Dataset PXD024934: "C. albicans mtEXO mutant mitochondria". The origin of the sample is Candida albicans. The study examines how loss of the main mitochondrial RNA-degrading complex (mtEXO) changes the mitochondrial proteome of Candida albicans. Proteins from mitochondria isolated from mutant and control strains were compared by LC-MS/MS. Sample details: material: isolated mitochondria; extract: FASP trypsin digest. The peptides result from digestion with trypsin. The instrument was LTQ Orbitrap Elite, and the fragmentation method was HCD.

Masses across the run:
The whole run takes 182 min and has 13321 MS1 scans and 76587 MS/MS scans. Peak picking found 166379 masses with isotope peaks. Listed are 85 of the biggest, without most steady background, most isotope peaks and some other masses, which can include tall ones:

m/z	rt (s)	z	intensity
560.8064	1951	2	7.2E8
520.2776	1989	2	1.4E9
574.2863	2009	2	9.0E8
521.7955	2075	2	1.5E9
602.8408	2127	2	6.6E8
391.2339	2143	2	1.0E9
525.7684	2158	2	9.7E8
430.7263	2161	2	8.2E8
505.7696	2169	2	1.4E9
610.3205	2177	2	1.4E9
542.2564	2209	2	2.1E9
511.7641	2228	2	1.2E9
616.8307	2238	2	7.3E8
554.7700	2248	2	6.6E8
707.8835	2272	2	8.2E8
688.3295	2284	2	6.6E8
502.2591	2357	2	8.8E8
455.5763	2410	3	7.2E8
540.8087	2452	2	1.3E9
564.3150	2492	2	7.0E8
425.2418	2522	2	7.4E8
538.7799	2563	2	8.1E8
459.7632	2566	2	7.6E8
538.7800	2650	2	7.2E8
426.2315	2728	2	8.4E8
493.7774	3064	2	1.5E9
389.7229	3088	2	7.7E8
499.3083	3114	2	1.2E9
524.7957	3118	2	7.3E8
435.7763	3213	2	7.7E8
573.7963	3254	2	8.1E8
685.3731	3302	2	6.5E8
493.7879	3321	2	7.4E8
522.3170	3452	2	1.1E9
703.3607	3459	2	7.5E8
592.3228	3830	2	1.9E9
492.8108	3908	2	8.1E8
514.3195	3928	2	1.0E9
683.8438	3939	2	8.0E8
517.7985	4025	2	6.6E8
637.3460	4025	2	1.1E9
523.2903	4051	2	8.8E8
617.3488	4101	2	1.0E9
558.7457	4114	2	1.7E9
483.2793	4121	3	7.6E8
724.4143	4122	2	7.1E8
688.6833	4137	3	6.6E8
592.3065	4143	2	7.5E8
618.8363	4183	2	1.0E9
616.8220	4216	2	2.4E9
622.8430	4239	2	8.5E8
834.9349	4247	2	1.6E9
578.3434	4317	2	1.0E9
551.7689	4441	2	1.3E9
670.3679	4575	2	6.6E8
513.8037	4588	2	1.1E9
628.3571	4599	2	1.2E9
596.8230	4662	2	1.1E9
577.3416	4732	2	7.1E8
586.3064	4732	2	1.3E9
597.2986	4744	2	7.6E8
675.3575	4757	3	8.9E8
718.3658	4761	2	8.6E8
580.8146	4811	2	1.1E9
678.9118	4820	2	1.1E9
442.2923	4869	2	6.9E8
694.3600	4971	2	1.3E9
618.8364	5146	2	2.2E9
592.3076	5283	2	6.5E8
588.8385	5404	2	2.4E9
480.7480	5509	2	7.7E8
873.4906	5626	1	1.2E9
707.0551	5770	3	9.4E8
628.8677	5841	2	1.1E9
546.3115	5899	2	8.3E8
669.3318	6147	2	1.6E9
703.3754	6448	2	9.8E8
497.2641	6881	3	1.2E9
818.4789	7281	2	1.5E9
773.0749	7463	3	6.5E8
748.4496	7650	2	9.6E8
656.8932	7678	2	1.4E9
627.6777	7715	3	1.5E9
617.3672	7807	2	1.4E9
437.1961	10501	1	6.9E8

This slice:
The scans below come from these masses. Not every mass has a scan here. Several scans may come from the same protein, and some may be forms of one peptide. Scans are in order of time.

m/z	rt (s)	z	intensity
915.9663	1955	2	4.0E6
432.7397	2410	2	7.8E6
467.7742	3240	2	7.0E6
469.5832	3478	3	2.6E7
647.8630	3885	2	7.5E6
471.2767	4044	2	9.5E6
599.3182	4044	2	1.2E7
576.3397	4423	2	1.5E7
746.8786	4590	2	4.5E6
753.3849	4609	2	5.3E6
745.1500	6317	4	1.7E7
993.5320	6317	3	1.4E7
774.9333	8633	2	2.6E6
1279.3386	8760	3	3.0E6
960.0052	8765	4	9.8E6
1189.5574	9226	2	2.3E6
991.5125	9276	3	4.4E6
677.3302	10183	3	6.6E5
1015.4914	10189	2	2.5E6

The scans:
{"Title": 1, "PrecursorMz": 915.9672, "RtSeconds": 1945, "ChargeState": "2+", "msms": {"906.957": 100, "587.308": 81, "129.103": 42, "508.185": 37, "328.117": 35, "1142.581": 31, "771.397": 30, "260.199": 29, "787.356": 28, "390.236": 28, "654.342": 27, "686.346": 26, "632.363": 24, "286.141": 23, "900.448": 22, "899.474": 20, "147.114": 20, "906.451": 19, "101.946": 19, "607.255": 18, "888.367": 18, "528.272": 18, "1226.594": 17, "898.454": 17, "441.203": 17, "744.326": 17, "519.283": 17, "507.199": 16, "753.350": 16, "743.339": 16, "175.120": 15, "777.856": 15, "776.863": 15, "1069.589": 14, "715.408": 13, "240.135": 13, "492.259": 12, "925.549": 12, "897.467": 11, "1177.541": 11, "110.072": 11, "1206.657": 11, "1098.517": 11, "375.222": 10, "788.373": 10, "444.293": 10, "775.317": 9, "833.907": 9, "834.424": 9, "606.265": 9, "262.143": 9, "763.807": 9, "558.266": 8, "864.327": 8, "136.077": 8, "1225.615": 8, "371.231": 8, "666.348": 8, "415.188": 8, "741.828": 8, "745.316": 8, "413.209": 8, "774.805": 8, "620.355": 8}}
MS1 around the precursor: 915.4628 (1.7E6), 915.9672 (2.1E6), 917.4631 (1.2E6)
Annotation: H immonium = 110.072; y1-H2O+ = 129.103; y1+ = 147.114; y2+ = 260.199; internal PDD = 328.117; y3+ = 375.222; internal PDDI = 441.203; b5-H2O+ = 507.199; b5-NH3+ = 508.185; b11++ = 558.266; y5+ = 587.308; b6-H2O+ = 606.265; b6-NH3+ = 607.255; internal PLKPDD = 666.348; y6+ = 715.408; b7-H2O+ = 743.339; b7-NH3+ = 744.326; b15-H2O++ = 776.863; b16-NH3++ = 833.907; b9-NH3+ = 888.367; prec-H2O++ = 906.451; prec-NH3++ = 906.957; y8+ = 925.549; y10+ = 1069.589; b11-NH3+ = 1098.517; y11+ = 1206.657; b12-H2O+ = 1225.615; b12-NH3+ = 1226.594
Best candidate: QGSHDVHGSPLKPDDIK with an M+1 precursor, probability 0.99

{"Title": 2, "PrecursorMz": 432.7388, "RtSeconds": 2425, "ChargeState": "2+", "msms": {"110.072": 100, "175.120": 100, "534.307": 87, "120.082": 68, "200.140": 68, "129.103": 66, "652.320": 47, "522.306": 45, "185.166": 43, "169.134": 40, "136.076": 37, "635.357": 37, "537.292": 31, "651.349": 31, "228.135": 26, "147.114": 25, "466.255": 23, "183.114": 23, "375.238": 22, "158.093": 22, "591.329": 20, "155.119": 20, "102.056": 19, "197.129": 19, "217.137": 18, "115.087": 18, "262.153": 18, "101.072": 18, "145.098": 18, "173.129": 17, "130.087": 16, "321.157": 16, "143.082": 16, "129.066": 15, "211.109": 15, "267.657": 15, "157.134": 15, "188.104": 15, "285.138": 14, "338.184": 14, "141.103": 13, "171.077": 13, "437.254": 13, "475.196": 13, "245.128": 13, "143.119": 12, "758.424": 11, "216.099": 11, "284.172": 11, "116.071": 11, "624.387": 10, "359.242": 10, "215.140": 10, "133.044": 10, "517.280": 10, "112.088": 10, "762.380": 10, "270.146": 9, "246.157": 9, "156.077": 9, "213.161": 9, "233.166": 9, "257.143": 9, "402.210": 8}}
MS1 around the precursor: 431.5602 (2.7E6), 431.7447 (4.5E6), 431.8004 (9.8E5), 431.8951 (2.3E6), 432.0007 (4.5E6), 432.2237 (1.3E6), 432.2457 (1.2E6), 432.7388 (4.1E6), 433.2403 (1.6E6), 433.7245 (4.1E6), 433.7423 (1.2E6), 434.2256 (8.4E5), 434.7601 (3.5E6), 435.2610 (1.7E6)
Annotation: a1+ = 101.072; H immonium = 110.072; y1-NH3+ = 130.087; y1+ = 147.114; y4++ = 267.657; y2+ = 284.172; y4-NH3+ = 517.280; y4+ = 534.307; y5+ = 635.357
Best candidate: QTTHIHK, probability 0.40; else something else, probability 0.60

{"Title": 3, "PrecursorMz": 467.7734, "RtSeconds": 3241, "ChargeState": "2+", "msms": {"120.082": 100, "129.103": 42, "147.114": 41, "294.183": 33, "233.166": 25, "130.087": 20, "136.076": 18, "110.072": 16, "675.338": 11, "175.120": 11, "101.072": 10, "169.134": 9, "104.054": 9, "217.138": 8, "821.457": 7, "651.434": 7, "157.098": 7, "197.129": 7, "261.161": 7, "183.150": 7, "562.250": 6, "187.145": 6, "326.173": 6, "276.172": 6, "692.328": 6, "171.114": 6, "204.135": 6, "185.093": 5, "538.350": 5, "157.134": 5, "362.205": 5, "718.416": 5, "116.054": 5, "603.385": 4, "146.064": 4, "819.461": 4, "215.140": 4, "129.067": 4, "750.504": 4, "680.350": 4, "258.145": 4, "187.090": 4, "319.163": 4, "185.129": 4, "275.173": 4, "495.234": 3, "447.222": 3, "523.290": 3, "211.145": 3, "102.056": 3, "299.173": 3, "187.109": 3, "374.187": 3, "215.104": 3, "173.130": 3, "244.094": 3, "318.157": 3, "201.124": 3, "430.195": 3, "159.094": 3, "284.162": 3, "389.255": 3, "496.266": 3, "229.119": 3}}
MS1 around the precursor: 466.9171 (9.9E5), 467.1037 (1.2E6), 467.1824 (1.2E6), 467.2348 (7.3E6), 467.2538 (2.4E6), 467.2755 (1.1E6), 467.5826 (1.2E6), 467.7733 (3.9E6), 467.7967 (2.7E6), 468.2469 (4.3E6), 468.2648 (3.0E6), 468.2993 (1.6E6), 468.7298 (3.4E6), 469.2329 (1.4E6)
Annotation: Q immonium = 101.072; F immonium = 120.082; y1-H2O+ = 129.103; y1-NH3+ = 130.087; y1+ = 147.114; b2+ = 171.114; y2-NH3+ = 258.145; y2+ = 275.173; b3+ = 299.173; y4+ = 523.290; y7+ = 821.457
Best candidate: IGQLTFQK, probability 0.99

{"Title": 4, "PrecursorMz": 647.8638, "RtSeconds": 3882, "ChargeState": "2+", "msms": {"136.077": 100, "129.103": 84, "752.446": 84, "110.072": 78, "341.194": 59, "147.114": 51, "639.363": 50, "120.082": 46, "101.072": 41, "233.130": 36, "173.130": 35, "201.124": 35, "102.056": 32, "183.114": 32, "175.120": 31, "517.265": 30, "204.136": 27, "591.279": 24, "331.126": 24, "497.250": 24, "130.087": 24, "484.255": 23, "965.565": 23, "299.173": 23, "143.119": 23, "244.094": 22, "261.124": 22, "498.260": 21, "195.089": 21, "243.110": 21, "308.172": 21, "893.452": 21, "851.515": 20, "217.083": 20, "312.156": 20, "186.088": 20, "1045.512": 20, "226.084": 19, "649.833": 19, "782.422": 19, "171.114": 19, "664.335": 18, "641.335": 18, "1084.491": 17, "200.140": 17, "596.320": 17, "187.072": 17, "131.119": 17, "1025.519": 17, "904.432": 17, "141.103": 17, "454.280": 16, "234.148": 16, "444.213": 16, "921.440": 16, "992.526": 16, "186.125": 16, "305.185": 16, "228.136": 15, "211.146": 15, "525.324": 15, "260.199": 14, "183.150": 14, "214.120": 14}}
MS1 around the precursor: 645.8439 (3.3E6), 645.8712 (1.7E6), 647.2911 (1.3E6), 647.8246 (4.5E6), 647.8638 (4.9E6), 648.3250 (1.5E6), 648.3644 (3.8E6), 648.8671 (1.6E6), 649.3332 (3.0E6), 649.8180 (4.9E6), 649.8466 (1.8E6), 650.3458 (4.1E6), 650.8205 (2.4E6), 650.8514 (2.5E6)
Annotation: E immonium = 102.056; H immonium = 110.072; y1-H2O+ = 129.103; y1-NH3+ = 130.087; y1+ = 147.114; a2+ = 173.130; b2-H2O+ = 183.114; y2-H2O+ = 186.125; b2+ = 201.124; y2+ = 204.136; internal INA = 299.173; internal LHG = 308.172; b3-H2O+ = 312.156; internal SEN = 331.126; y3+ = 341.194; b4+ = 444.213; y4+ = 454.280; y6+ = 639.363; y7+ = 752.446; y8+ = 851.515; y9+ = 965.565
Best candidate: LSENVINALHGK, probability 0.99
Probable second peptide in the scan: IPYQEFPDASK (2+), giving b2+ = 211.146; y2+ = 234.148; y3+ = 305.185; y5+ = 517.265; y6+ = 664.335; y8+ = 921.440

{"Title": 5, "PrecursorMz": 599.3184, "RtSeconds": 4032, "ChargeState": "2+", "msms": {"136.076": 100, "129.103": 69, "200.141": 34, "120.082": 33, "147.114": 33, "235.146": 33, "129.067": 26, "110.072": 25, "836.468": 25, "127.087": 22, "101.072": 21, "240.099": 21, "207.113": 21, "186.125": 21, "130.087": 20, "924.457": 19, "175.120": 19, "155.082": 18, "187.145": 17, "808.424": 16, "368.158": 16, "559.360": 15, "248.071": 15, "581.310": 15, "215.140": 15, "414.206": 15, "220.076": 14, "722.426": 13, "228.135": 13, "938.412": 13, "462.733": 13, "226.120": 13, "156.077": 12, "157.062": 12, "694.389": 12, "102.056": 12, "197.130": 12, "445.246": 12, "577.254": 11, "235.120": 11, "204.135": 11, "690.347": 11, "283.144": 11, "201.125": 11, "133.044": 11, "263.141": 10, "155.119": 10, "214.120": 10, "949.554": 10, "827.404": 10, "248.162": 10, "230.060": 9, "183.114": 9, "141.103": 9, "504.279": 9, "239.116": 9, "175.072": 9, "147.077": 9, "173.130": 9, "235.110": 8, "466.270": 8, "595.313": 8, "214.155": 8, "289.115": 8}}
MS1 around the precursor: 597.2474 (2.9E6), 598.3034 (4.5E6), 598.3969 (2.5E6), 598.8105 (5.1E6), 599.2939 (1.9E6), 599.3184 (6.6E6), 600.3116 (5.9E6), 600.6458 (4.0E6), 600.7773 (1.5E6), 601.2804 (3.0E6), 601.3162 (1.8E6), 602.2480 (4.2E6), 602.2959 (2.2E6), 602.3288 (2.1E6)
Annotation: a1+ = 133.044; Y immonium = 136.076; y1+ = 175.120; a2+ = 220.076; b2-H2O+ = 230.060; b2+ = 248.071; y5+ = 559.360; y6+ = 722.426; y7+ = 836.468; y8+ = 949.554
Best candidate: C(+57.02)SINYAVITR with an M+1 precursor, probability 0.75; else something else, probability 0.25

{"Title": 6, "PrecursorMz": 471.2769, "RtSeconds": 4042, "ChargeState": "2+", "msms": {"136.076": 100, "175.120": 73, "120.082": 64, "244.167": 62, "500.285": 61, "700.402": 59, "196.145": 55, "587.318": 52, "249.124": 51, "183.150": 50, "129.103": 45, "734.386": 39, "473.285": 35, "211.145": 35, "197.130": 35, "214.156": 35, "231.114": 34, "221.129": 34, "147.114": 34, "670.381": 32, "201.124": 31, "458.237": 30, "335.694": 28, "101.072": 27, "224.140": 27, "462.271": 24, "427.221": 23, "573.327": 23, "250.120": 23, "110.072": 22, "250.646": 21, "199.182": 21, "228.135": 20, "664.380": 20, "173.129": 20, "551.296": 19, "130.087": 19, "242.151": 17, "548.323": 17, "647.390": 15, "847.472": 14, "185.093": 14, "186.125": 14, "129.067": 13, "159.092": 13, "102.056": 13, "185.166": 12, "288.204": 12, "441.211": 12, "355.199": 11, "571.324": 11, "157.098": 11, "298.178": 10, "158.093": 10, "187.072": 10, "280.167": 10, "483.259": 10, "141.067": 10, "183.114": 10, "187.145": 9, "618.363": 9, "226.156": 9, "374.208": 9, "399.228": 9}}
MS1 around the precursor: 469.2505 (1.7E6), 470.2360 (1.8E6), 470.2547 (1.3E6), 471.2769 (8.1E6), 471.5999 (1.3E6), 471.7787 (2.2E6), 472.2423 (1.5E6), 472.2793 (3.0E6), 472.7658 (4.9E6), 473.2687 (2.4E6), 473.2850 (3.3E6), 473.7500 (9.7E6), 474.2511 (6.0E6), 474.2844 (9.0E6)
Annotation: a1+ = 101.072; y1-NH3+ = 158.093; y1+ = 175.120; a2+ = 214.156; b2-H2O+ = 224.140; b2+ = 242.151; y4++ = 250.646; internal LSP-H2O = 280.167; internal LSP = 298.178; prec-H2O++ = 462.271; y4-NH3+ = 483.259; y4+ = 500.285; y5+ = 587.318; y6+ = 700.402
Best candidate: QLLSPLDR, probability 0.99

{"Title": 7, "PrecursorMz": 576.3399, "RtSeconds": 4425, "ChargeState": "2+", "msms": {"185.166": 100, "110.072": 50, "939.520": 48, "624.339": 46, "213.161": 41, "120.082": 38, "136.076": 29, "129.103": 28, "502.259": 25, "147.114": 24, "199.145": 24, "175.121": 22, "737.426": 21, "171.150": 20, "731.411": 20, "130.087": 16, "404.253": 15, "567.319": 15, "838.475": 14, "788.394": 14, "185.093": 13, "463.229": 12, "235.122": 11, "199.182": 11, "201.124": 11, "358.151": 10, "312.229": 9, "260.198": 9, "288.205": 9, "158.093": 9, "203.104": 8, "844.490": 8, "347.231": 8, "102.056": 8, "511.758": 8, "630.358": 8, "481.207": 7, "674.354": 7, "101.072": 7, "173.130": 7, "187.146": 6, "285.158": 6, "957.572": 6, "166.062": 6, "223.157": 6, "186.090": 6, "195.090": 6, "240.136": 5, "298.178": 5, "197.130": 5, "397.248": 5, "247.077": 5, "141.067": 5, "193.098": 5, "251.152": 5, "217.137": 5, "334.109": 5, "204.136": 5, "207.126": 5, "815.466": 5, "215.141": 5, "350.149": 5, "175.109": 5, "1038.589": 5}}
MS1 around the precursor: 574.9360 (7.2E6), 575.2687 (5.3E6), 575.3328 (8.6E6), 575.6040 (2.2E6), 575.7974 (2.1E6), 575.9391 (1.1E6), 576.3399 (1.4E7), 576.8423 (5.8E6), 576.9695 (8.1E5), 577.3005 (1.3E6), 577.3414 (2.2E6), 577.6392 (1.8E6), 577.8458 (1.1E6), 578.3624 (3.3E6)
Annotation: y1-H2O+ = 129.103; y1-NH3+ = 130.087; Y immonium = 136.076; y1+ = 147.114; internal VT-CO = 173.130; internal TT-CO = 175.109; internal TT-H2O = 185.093; a2+ = 185.166; internal TI-CO = 187.146; internal TI-H2O = 197.130; internal VT = 201.124; internal TT = 203.104; b2+ = 213.161; internal TI = 215.141; y2+ = 260.198; y3+ = 347.231; b4-H2O+ = 397.248; y4+ = 404.253; y5+ = 567.319; y6+ = 624.339; y7+ = 737.426; y8+ = 838.475; y9+ = 939.520; y10+ = 1038.589
Best candidate: LVTTIGYGSLK, probability 0.99

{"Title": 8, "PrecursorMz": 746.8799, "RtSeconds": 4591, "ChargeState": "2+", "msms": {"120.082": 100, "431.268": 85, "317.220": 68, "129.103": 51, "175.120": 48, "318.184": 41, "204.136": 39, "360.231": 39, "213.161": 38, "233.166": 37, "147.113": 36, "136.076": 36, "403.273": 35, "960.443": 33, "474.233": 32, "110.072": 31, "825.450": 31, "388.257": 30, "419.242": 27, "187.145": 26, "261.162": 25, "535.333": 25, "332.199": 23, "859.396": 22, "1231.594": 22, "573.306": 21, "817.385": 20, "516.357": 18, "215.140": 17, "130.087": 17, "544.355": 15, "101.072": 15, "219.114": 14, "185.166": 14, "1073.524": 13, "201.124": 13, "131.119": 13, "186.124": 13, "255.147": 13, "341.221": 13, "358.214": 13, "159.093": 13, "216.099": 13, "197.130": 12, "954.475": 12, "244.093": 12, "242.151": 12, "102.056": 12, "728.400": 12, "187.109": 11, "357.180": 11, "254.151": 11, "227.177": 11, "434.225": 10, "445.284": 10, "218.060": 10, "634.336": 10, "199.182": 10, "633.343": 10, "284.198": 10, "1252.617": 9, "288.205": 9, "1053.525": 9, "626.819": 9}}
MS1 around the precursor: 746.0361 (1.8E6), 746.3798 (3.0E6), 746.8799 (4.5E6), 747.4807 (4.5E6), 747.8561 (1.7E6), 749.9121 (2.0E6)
Annotation: F immonium = 120.082; y1+ = 175.120; a2+ = 233.166; b2+ = 261.162; b3+ = 318.184; y4+ = 474.233; y5+ = 573.306; y8+ = 859.396; y9+ = 960.443; y10+ = 1073.524; y12+ = 1231.594
Best candidate: FLGTLTGNDVPSDR with an M+1 precursor, probability 0.99

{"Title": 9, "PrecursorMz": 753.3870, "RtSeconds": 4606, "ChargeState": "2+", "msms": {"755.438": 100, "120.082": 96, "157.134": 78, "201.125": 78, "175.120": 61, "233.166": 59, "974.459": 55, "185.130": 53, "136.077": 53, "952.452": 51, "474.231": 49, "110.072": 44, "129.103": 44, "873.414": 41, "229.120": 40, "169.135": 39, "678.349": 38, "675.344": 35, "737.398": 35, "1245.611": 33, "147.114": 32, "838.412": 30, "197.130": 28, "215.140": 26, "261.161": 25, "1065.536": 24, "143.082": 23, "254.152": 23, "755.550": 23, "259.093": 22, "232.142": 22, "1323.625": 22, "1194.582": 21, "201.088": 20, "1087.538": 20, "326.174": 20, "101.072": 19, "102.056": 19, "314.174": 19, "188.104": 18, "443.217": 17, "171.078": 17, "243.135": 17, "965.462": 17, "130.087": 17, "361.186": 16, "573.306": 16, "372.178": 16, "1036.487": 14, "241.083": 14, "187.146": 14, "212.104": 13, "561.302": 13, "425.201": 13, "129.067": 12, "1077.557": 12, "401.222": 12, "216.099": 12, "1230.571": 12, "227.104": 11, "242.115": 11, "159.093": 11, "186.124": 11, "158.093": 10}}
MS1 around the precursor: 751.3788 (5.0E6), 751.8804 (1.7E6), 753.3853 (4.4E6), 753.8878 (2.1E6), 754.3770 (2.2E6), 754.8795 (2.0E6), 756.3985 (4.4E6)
Annotation: E immonium = 102.056; F immonium = 120.082; y1-NH3+ = 158.093; y1+ = 175.120; a2+ = 233.166; b2+ = 261.161; internal EVP = 326.174; b4-H2O+ = 401.222; y4+ = 474.231; y5+ = 573.306; y8+ = 873.414; y9+ = 974.459; y10+ = 1087.538; y12+ = 1245.611
Best candidate: FLGTLTGNEVPSDR, probability 0.99

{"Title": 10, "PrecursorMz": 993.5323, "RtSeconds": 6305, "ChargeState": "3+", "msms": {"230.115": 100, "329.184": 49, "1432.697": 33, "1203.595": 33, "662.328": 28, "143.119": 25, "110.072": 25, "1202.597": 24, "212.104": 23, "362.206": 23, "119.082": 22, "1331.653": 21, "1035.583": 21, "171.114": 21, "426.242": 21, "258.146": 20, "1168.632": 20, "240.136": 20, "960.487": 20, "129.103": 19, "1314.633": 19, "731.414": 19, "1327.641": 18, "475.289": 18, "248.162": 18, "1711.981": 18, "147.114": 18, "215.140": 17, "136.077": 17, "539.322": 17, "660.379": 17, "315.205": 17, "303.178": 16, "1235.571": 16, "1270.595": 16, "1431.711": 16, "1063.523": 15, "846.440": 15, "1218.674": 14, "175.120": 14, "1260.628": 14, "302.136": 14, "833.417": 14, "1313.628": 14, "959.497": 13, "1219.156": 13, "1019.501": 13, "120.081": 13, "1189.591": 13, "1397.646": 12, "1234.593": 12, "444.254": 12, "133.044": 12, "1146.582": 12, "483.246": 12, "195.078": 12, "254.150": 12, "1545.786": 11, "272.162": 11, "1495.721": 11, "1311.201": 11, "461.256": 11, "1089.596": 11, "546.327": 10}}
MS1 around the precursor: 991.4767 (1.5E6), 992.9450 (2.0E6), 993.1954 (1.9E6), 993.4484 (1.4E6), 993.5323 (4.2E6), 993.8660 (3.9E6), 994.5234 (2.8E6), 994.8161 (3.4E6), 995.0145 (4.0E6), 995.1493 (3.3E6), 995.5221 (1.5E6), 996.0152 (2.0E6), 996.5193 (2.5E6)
Annotation: H immonium = 110.072; y1-H2O+ = 129.103; a2+ = 143.119; y1+ = 147.114; b2+ = 171.114; b3-H2O+ = 240.136; b3+ = 258.146; y3+ = 461.256; y9+ = 1035.583; y22++ = 1089.596; y24++ = 1168.632; y27++ = 1311.201; y17+ = 1711.981
Best candidate: GLSVDAVSAANSGHPGAPLGLAPAAHVVWQK with an M+1 precursor, probability 0.90

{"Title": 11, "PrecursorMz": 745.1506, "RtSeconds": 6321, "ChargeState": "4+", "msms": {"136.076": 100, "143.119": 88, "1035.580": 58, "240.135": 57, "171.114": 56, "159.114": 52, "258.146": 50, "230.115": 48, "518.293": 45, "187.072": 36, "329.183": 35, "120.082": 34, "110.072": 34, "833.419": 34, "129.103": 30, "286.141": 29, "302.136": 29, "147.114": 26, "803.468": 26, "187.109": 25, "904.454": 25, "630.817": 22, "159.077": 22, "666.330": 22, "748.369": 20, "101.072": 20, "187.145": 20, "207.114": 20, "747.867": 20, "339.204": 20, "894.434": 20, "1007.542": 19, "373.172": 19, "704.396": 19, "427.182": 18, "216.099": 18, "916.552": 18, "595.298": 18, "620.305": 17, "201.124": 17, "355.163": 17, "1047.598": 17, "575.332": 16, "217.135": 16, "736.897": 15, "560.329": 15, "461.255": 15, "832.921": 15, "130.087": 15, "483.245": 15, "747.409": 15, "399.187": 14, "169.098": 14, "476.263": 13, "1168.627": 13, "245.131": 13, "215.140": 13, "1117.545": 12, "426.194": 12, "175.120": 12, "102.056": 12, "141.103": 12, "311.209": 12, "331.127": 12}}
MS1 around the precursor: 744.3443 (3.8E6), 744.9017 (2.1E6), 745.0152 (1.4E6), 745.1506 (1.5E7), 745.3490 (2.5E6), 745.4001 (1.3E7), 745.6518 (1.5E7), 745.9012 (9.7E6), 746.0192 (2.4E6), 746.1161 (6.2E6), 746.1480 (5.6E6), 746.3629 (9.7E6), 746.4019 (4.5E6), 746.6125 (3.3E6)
Annotation: Q immonium = 101.072; H immonium = 110.072; y1-H2O+ = 129.103; y1-NH3+ = 130.087; a2+ = 143.119; y1+ = 147.114; b2+ = 171.114; b3-H2O+ = 240.135; b3+ = 258.146; internal VDA = 286.141; internal SVD = 302.136; b4-H2O+ = 339.204; internal SVDA = 373.172; y3+ = 461.255; internal PAAHV = 476.263; y9++ = 518.293; y4+ = 560.329; internal PAAHVV = 575.332; y9+ = 1035.580; y24++ = 1168.627
Best candidate: GLSVDAVSAANSGHPGAPLGLAPAAHVVWQK, probability 0.60; else something else, probability 0.40
Probable second peptide in the scan: TQVIADNDSPFEGLYAAGEVAGGVHGHNR (4+), giving y1+ = 175.120; b2+ = 230.115; b3+ = 329.183; y4+ = 483.245; y5+ = 620.305; y8+ = 833.419; y9+ = 904.454

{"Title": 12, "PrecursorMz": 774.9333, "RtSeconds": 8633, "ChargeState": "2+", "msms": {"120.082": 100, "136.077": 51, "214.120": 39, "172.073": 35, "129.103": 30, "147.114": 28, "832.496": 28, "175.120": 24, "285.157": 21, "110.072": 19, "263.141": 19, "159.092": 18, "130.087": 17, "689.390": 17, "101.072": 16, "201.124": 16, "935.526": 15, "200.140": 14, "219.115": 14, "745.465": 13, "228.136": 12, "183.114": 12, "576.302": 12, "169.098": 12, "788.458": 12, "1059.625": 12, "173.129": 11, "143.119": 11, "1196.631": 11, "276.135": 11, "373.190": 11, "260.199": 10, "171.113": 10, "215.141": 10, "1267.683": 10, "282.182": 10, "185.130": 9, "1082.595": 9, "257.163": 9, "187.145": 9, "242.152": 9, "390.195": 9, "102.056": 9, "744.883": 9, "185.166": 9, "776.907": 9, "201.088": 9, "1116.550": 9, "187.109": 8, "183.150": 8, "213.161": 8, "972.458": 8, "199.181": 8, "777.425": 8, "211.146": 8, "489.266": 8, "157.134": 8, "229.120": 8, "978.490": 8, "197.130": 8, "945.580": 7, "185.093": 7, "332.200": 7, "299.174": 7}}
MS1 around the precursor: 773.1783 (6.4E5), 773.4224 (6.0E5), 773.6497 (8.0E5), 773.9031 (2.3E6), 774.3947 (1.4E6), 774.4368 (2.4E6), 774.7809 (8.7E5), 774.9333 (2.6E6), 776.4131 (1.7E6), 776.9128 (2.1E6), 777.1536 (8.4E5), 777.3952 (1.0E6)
Annotation: Q immonium = 101.072; F immonium = 120.082; y1-H2O+ = 129.103; y1-NH3+ = 130.087; y1+ = 147.114; b2+ = 214.120; y2+ = 260.199; internal PFQ = 373.190; y6+ = 745.465; y7+ = 832.496; y8+ = 945.580; y9+ = 1059.625
Best candidate: VNFQNISPFQLLK with an M+1 precursor, probability 0.75; else VNFQ(+0.98)NISPFQLLK, probability 0.10; else something else, probability 0.15
Either deamidation, or the instrument picked a heavier isotope.

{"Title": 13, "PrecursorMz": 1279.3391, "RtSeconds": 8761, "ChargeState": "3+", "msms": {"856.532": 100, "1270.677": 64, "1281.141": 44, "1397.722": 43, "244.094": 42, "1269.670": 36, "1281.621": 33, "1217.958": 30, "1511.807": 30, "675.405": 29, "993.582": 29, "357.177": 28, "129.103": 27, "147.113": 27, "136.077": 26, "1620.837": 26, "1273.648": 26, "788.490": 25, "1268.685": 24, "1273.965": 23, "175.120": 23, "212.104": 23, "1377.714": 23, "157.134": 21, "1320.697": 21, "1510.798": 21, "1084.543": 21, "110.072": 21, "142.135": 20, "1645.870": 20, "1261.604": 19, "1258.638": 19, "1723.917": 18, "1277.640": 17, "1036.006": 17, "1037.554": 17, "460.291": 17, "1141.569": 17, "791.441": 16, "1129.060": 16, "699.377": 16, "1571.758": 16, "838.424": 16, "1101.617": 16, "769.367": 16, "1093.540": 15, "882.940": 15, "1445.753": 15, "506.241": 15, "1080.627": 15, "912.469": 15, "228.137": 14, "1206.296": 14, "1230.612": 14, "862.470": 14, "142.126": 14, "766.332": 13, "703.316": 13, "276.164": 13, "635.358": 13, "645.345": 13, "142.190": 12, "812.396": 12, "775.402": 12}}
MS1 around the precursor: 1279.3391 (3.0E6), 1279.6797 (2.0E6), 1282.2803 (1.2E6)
Annotation: H immonium = 110.072; Y immonium = 136.077; a2+ = 157.134; y1+ = 175.120; internal ADG = 244.094; y2+ = 276.164; y4+ = 460.291; y13++ = 699.377; y15++ = 791.441; y8+ = 856.532; y17++ = 862.470; y9+ = 993.582; y10+ = 1080.627; y12+ = 1268.685; b12+ = 1320.697; b13+ = 1377.714; y13+ = 1397.722; y14+ = 1510.798; y14+ isotope = 1511.807; b15+ = 1620.837; y17+ = 1723.917
Best candidate: AIPNLSVWRPADGNEVSAAYAAAIESTSHPSVIALTR with an M+1 precursor, probability 0.85; else AIPNLSVWRPADGN(+0.98)EVSAAYAAAIESTSHPSVIALTR, probability 0.05
Either deamidation, or the instrument picked a heavier isotope.

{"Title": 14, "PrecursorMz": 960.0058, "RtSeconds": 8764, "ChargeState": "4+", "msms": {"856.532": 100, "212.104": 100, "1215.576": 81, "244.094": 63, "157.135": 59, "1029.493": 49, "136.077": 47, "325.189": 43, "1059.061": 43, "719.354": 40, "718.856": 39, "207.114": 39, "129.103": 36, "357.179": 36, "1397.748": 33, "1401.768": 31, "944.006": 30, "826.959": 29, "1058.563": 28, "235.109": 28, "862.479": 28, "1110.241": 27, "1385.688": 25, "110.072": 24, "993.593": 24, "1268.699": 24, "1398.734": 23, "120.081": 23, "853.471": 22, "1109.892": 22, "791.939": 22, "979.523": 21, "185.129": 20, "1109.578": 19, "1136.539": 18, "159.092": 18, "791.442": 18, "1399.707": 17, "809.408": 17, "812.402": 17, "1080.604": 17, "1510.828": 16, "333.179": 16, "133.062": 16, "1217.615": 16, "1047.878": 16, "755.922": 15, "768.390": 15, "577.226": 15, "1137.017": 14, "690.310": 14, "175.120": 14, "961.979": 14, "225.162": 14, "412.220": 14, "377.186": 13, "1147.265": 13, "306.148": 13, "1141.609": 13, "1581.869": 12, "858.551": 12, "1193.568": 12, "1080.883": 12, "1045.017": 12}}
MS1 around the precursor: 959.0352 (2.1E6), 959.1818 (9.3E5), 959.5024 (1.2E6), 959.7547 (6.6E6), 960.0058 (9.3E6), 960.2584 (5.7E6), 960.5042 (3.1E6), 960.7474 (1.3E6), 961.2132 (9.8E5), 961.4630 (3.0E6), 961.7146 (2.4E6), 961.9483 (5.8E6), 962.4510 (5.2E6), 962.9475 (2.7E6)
Annotation: H immonium = 110.072; Y immonium = 136.077; a2+ = 157.135; W immonium = 159.092; y1+ = 175.120; b2+ = 185.129; internal ADG = 244.094; internal AAY = 306.148; internal IPN = 325.189; internal AAYA = 377.186; internal PNLS = 412.220; y14++ = 755.922; y15++ = 791.442; y15++ isotope = 791.939; y16++ = 826.959; y17-H2O++ = 853.471; y8+ = 856.532; y17++ = 862.479; y18++ = 944.006; y19++ = 979.523; y9+ = 993.593; y21++ = 1058.563; y21++ isotope = 1059.061; y32+++ = 1109.578; y33+++ = 1147.265; y35+++ = 1217.615; y12+ = 1268.699; y13+ = 1397.748; y28++ = 1399.707; y14+ = 1510.828; y15+ = 1581.869
Best candidate: AIPNLSVWRPADGNEVSAAYAAAIESTSHPSVIALTR with an M+2 precursor, probability 0.80; else something else, probability 0.20

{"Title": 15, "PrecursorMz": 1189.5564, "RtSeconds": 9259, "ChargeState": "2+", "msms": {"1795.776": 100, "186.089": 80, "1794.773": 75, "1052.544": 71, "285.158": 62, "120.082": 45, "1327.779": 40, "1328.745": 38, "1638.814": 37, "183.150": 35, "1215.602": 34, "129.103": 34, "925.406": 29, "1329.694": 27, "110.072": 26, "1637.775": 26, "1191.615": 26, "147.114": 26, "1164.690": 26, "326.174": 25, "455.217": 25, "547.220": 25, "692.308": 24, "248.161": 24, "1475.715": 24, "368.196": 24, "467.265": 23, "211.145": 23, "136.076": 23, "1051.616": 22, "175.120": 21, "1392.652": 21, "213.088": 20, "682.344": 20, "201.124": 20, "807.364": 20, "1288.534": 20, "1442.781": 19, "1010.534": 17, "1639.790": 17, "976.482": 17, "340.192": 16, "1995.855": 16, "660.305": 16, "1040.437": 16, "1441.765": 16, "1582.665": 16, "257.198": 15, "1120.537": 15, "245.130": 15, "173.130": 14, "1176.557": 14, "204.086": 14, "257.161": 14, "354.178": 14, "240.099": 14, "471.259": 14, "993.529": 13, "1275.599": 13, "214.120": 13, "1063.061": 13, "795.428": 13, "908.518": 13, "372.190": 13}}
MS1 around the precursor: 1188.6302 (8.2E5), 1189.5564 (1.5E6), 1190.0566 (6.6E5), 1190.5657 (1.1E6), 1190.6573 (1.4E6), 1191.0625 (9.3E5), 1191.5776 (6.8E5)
Annotation: F immonium = 120.082; Y immonium = 136.076; y1+ = 175.120; b2+ = 186.089; a3+ = 257.161; b3+ = 285.158; internal LPD = 326.174; b5+ = 471.259; y7+ = 925.406; y8+ = 1040.437; b11+ = 1191.615; y14+ = 1794.773; y14+ isotope = 1795.776
Best candidate: ANVVSLPDFFTFDQQSDEYR, probability 0.95

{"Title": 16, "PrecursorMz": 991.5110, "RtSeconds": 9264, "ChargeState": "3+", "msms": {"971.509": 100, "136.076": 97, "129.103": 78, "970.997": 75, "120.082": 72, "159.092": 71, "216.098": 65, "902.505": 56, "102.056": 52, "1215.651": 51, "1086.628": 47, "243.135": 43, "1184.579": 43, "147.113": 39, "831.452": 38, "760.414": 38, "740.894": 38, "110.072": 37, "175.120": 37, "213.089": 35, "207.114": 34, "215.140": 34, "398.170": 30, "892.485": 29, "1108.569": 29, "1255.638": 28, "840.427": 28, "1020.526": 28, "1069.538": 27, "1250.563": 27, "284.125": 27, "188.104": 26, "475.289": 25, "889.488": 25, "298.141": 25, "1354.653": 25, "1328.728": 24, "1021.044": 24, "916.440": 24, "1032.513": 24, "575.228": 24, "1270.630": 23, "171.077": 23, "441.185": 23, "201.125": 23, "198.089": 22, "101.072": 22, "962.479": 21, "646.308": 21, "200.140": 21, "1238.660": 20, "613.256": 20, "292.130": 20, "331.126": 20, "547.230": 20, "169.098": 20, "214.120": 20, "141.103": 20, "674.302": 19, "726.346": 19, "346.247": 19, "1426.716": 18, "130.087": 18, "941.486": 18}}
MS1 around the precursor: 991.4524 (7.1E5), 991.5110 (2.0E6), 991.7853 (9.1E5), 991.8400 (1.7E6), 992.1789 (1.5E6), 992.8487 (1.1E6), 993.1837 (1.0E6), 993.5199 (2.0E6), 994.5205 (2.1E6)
Annotation: E immonium = 102.056; y1-H2O+ = 129.103; y1-NH3+ = 130.087; Y immonium = 136.076; y1+ = 147.113; W immonium = 159.092; a2+ = 207.114; internal AAA = 214.120; internal PDA = 284.125; b3+ = 292.130; y3+ = 346.247; internal PDAN = 398.170; y4+ = 475.289; b5-NH3+ = 575.228; internal PDANTN = 613.256; b6-NH3+ = 674.302; y7+ = 760.414; y8+ = 831.452; y9+ = 902.505; y19-NH3++ = 962.479; y19++ = 970.997; y20++ = 1020.526; b9+ = 1032.513; y11+ = 1086.628; y12+ = 1215.651; y13+ = 1328.728
Best candidate: AYGWNVLEVPDANTNIEAIAAAVDEAKK, probability 0.90

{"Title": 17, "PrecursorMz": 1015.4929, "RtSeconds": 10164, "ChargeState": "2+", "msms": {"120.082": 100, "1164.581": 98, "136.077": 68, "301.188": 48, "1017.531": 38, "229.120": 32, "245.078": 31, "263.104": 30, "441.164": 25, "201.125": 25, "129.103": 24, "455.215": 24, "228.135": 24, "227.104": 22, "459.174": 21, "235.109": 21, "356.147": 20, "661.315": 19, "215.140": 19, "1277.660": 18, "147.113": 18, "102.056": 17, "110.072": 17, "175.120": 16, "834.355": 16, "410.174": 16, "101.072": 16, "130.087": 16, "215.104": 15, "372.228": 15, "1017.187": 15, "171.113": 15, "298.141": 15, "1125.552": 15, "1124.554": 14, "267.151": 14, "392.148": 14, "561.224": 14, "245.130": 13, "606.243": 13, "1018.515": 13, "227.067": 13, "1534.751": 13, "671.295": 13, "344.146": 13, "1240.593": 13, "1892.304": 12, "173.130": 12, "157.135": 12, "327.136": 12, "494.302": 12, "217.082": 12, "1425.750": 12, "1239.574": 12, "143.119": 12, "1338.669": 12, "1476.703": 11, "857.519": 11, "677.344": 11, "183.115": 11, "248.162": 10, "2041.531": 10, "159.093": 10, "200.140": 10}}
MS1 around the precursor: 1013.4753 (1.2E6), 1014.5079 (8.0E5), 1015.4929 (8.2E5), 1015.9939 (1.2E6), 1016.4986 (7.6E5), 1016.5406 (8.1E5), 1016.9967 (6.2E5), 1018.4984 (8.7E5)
Annotation: a1+ = 102.056; F immonium = 120.082; y1-H2O+ = 129.103; y1-NH3+ = 130.087; Y immonium = 136.077; y1+ = 147.113; y2-H2O+ = 200.140; y2-NH3+ = 201.125; a2+ = 217.082; b2-H2O+ = 227.067; b2+ = 245.078; b3+ = 344.146; internal PEE = 356.147; internal DFF = 410.174; b4-H2O+ = 441.164; internal PEEV = 455.215; b4+ = 459.174; y4+ = 494.302; b5+ = 606.243; internal PEEVSE = 671.295; y10+ = 1164.581; y11+ = 1277.660
Best candidate: EDVDFFIPEEVSEYLAK, probability 0.99

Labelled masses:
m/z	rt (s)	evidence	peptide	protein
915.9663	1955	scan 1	QGSHDVHGSPLKPDDIK with an M+1 precursor	TKT1
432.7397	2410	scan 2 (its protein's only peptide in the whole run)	QTTHIHK (only a guess)	Uncharacterized protein (A0A1D8PDU0), if the peptide is right (rests on one peptide)
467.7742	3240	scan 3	IGQLTFQK	FOL1
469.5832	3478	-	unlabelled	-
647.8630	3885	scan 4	LSENVINALHGK	TKT1
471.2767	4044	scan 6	QLLSPLDR	TKT1
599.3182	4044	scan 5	C(+57.02)SINYAVITR with an M+1 precursor (uncertain)	FOL1, if the peptide is right
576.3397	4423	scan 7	LVTTIGYGSLK	TKT1
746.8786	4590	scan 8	FLGTLTGNDVPSDR with an M+1 precursor	FOL1
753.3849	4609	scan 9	FLGTLTGNEVPSDR	a variant or close relative of FOL1
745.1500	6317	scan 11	GLSVDAVSAANSGHPGAPLGLAPAAHVVWQK (uncertain)	TKT1, if the peptide is right
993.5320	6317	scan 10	GLSVDAVSAANSGHPGAPLGLAPAAHVVWQK with an M+1 precursor	TKT1
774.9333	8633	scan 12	VNFQNISPFQLLK with an M+1 precursor (uncertain)	FOL1
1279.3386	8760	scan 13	AIPNLSVWRPADGNEVSAAYAAAIESTSHPSVIALTR with an M+1 precursor	TKT1
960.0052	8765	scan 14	AIPNLSVWRPADGNEVSAAYAAAIESTSHPSVIALTR with an M+2 precursor (uncertain)	TKT1, if the peptide is right
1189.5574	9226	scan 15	ANVVSLPDFFTFDQQSDEYR	TKT1
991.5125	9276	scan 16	AYGWNVLEVPDANTNIEAIAAAVDEAKK	TKT1
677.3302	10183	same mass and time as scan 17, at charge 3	EDVDFFIPEEVSEYLAK	TKT1
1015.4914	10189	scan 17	EDVDFFIPEEVSEYLAK	TKT1

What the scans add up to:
- Scans 1, 4, 6, 7, 10, 13, 15, 16 and 17: 9 peptides of Transketolase 1 (TKT1, O94039). These scans cover residues 14-44, 207-234, 244-271, 281-297, 358-369, 489-525, 580-599 and 668-675 of its 677 residues. Scans 11 and 14 may belong here too.
- Scans 3, 8, 9 and 12: 4 peptides of Folic acid synthesis protein fol1 (FOL1, A0A1D8PN03) or of its close relatives. Scan 5 may belong here too.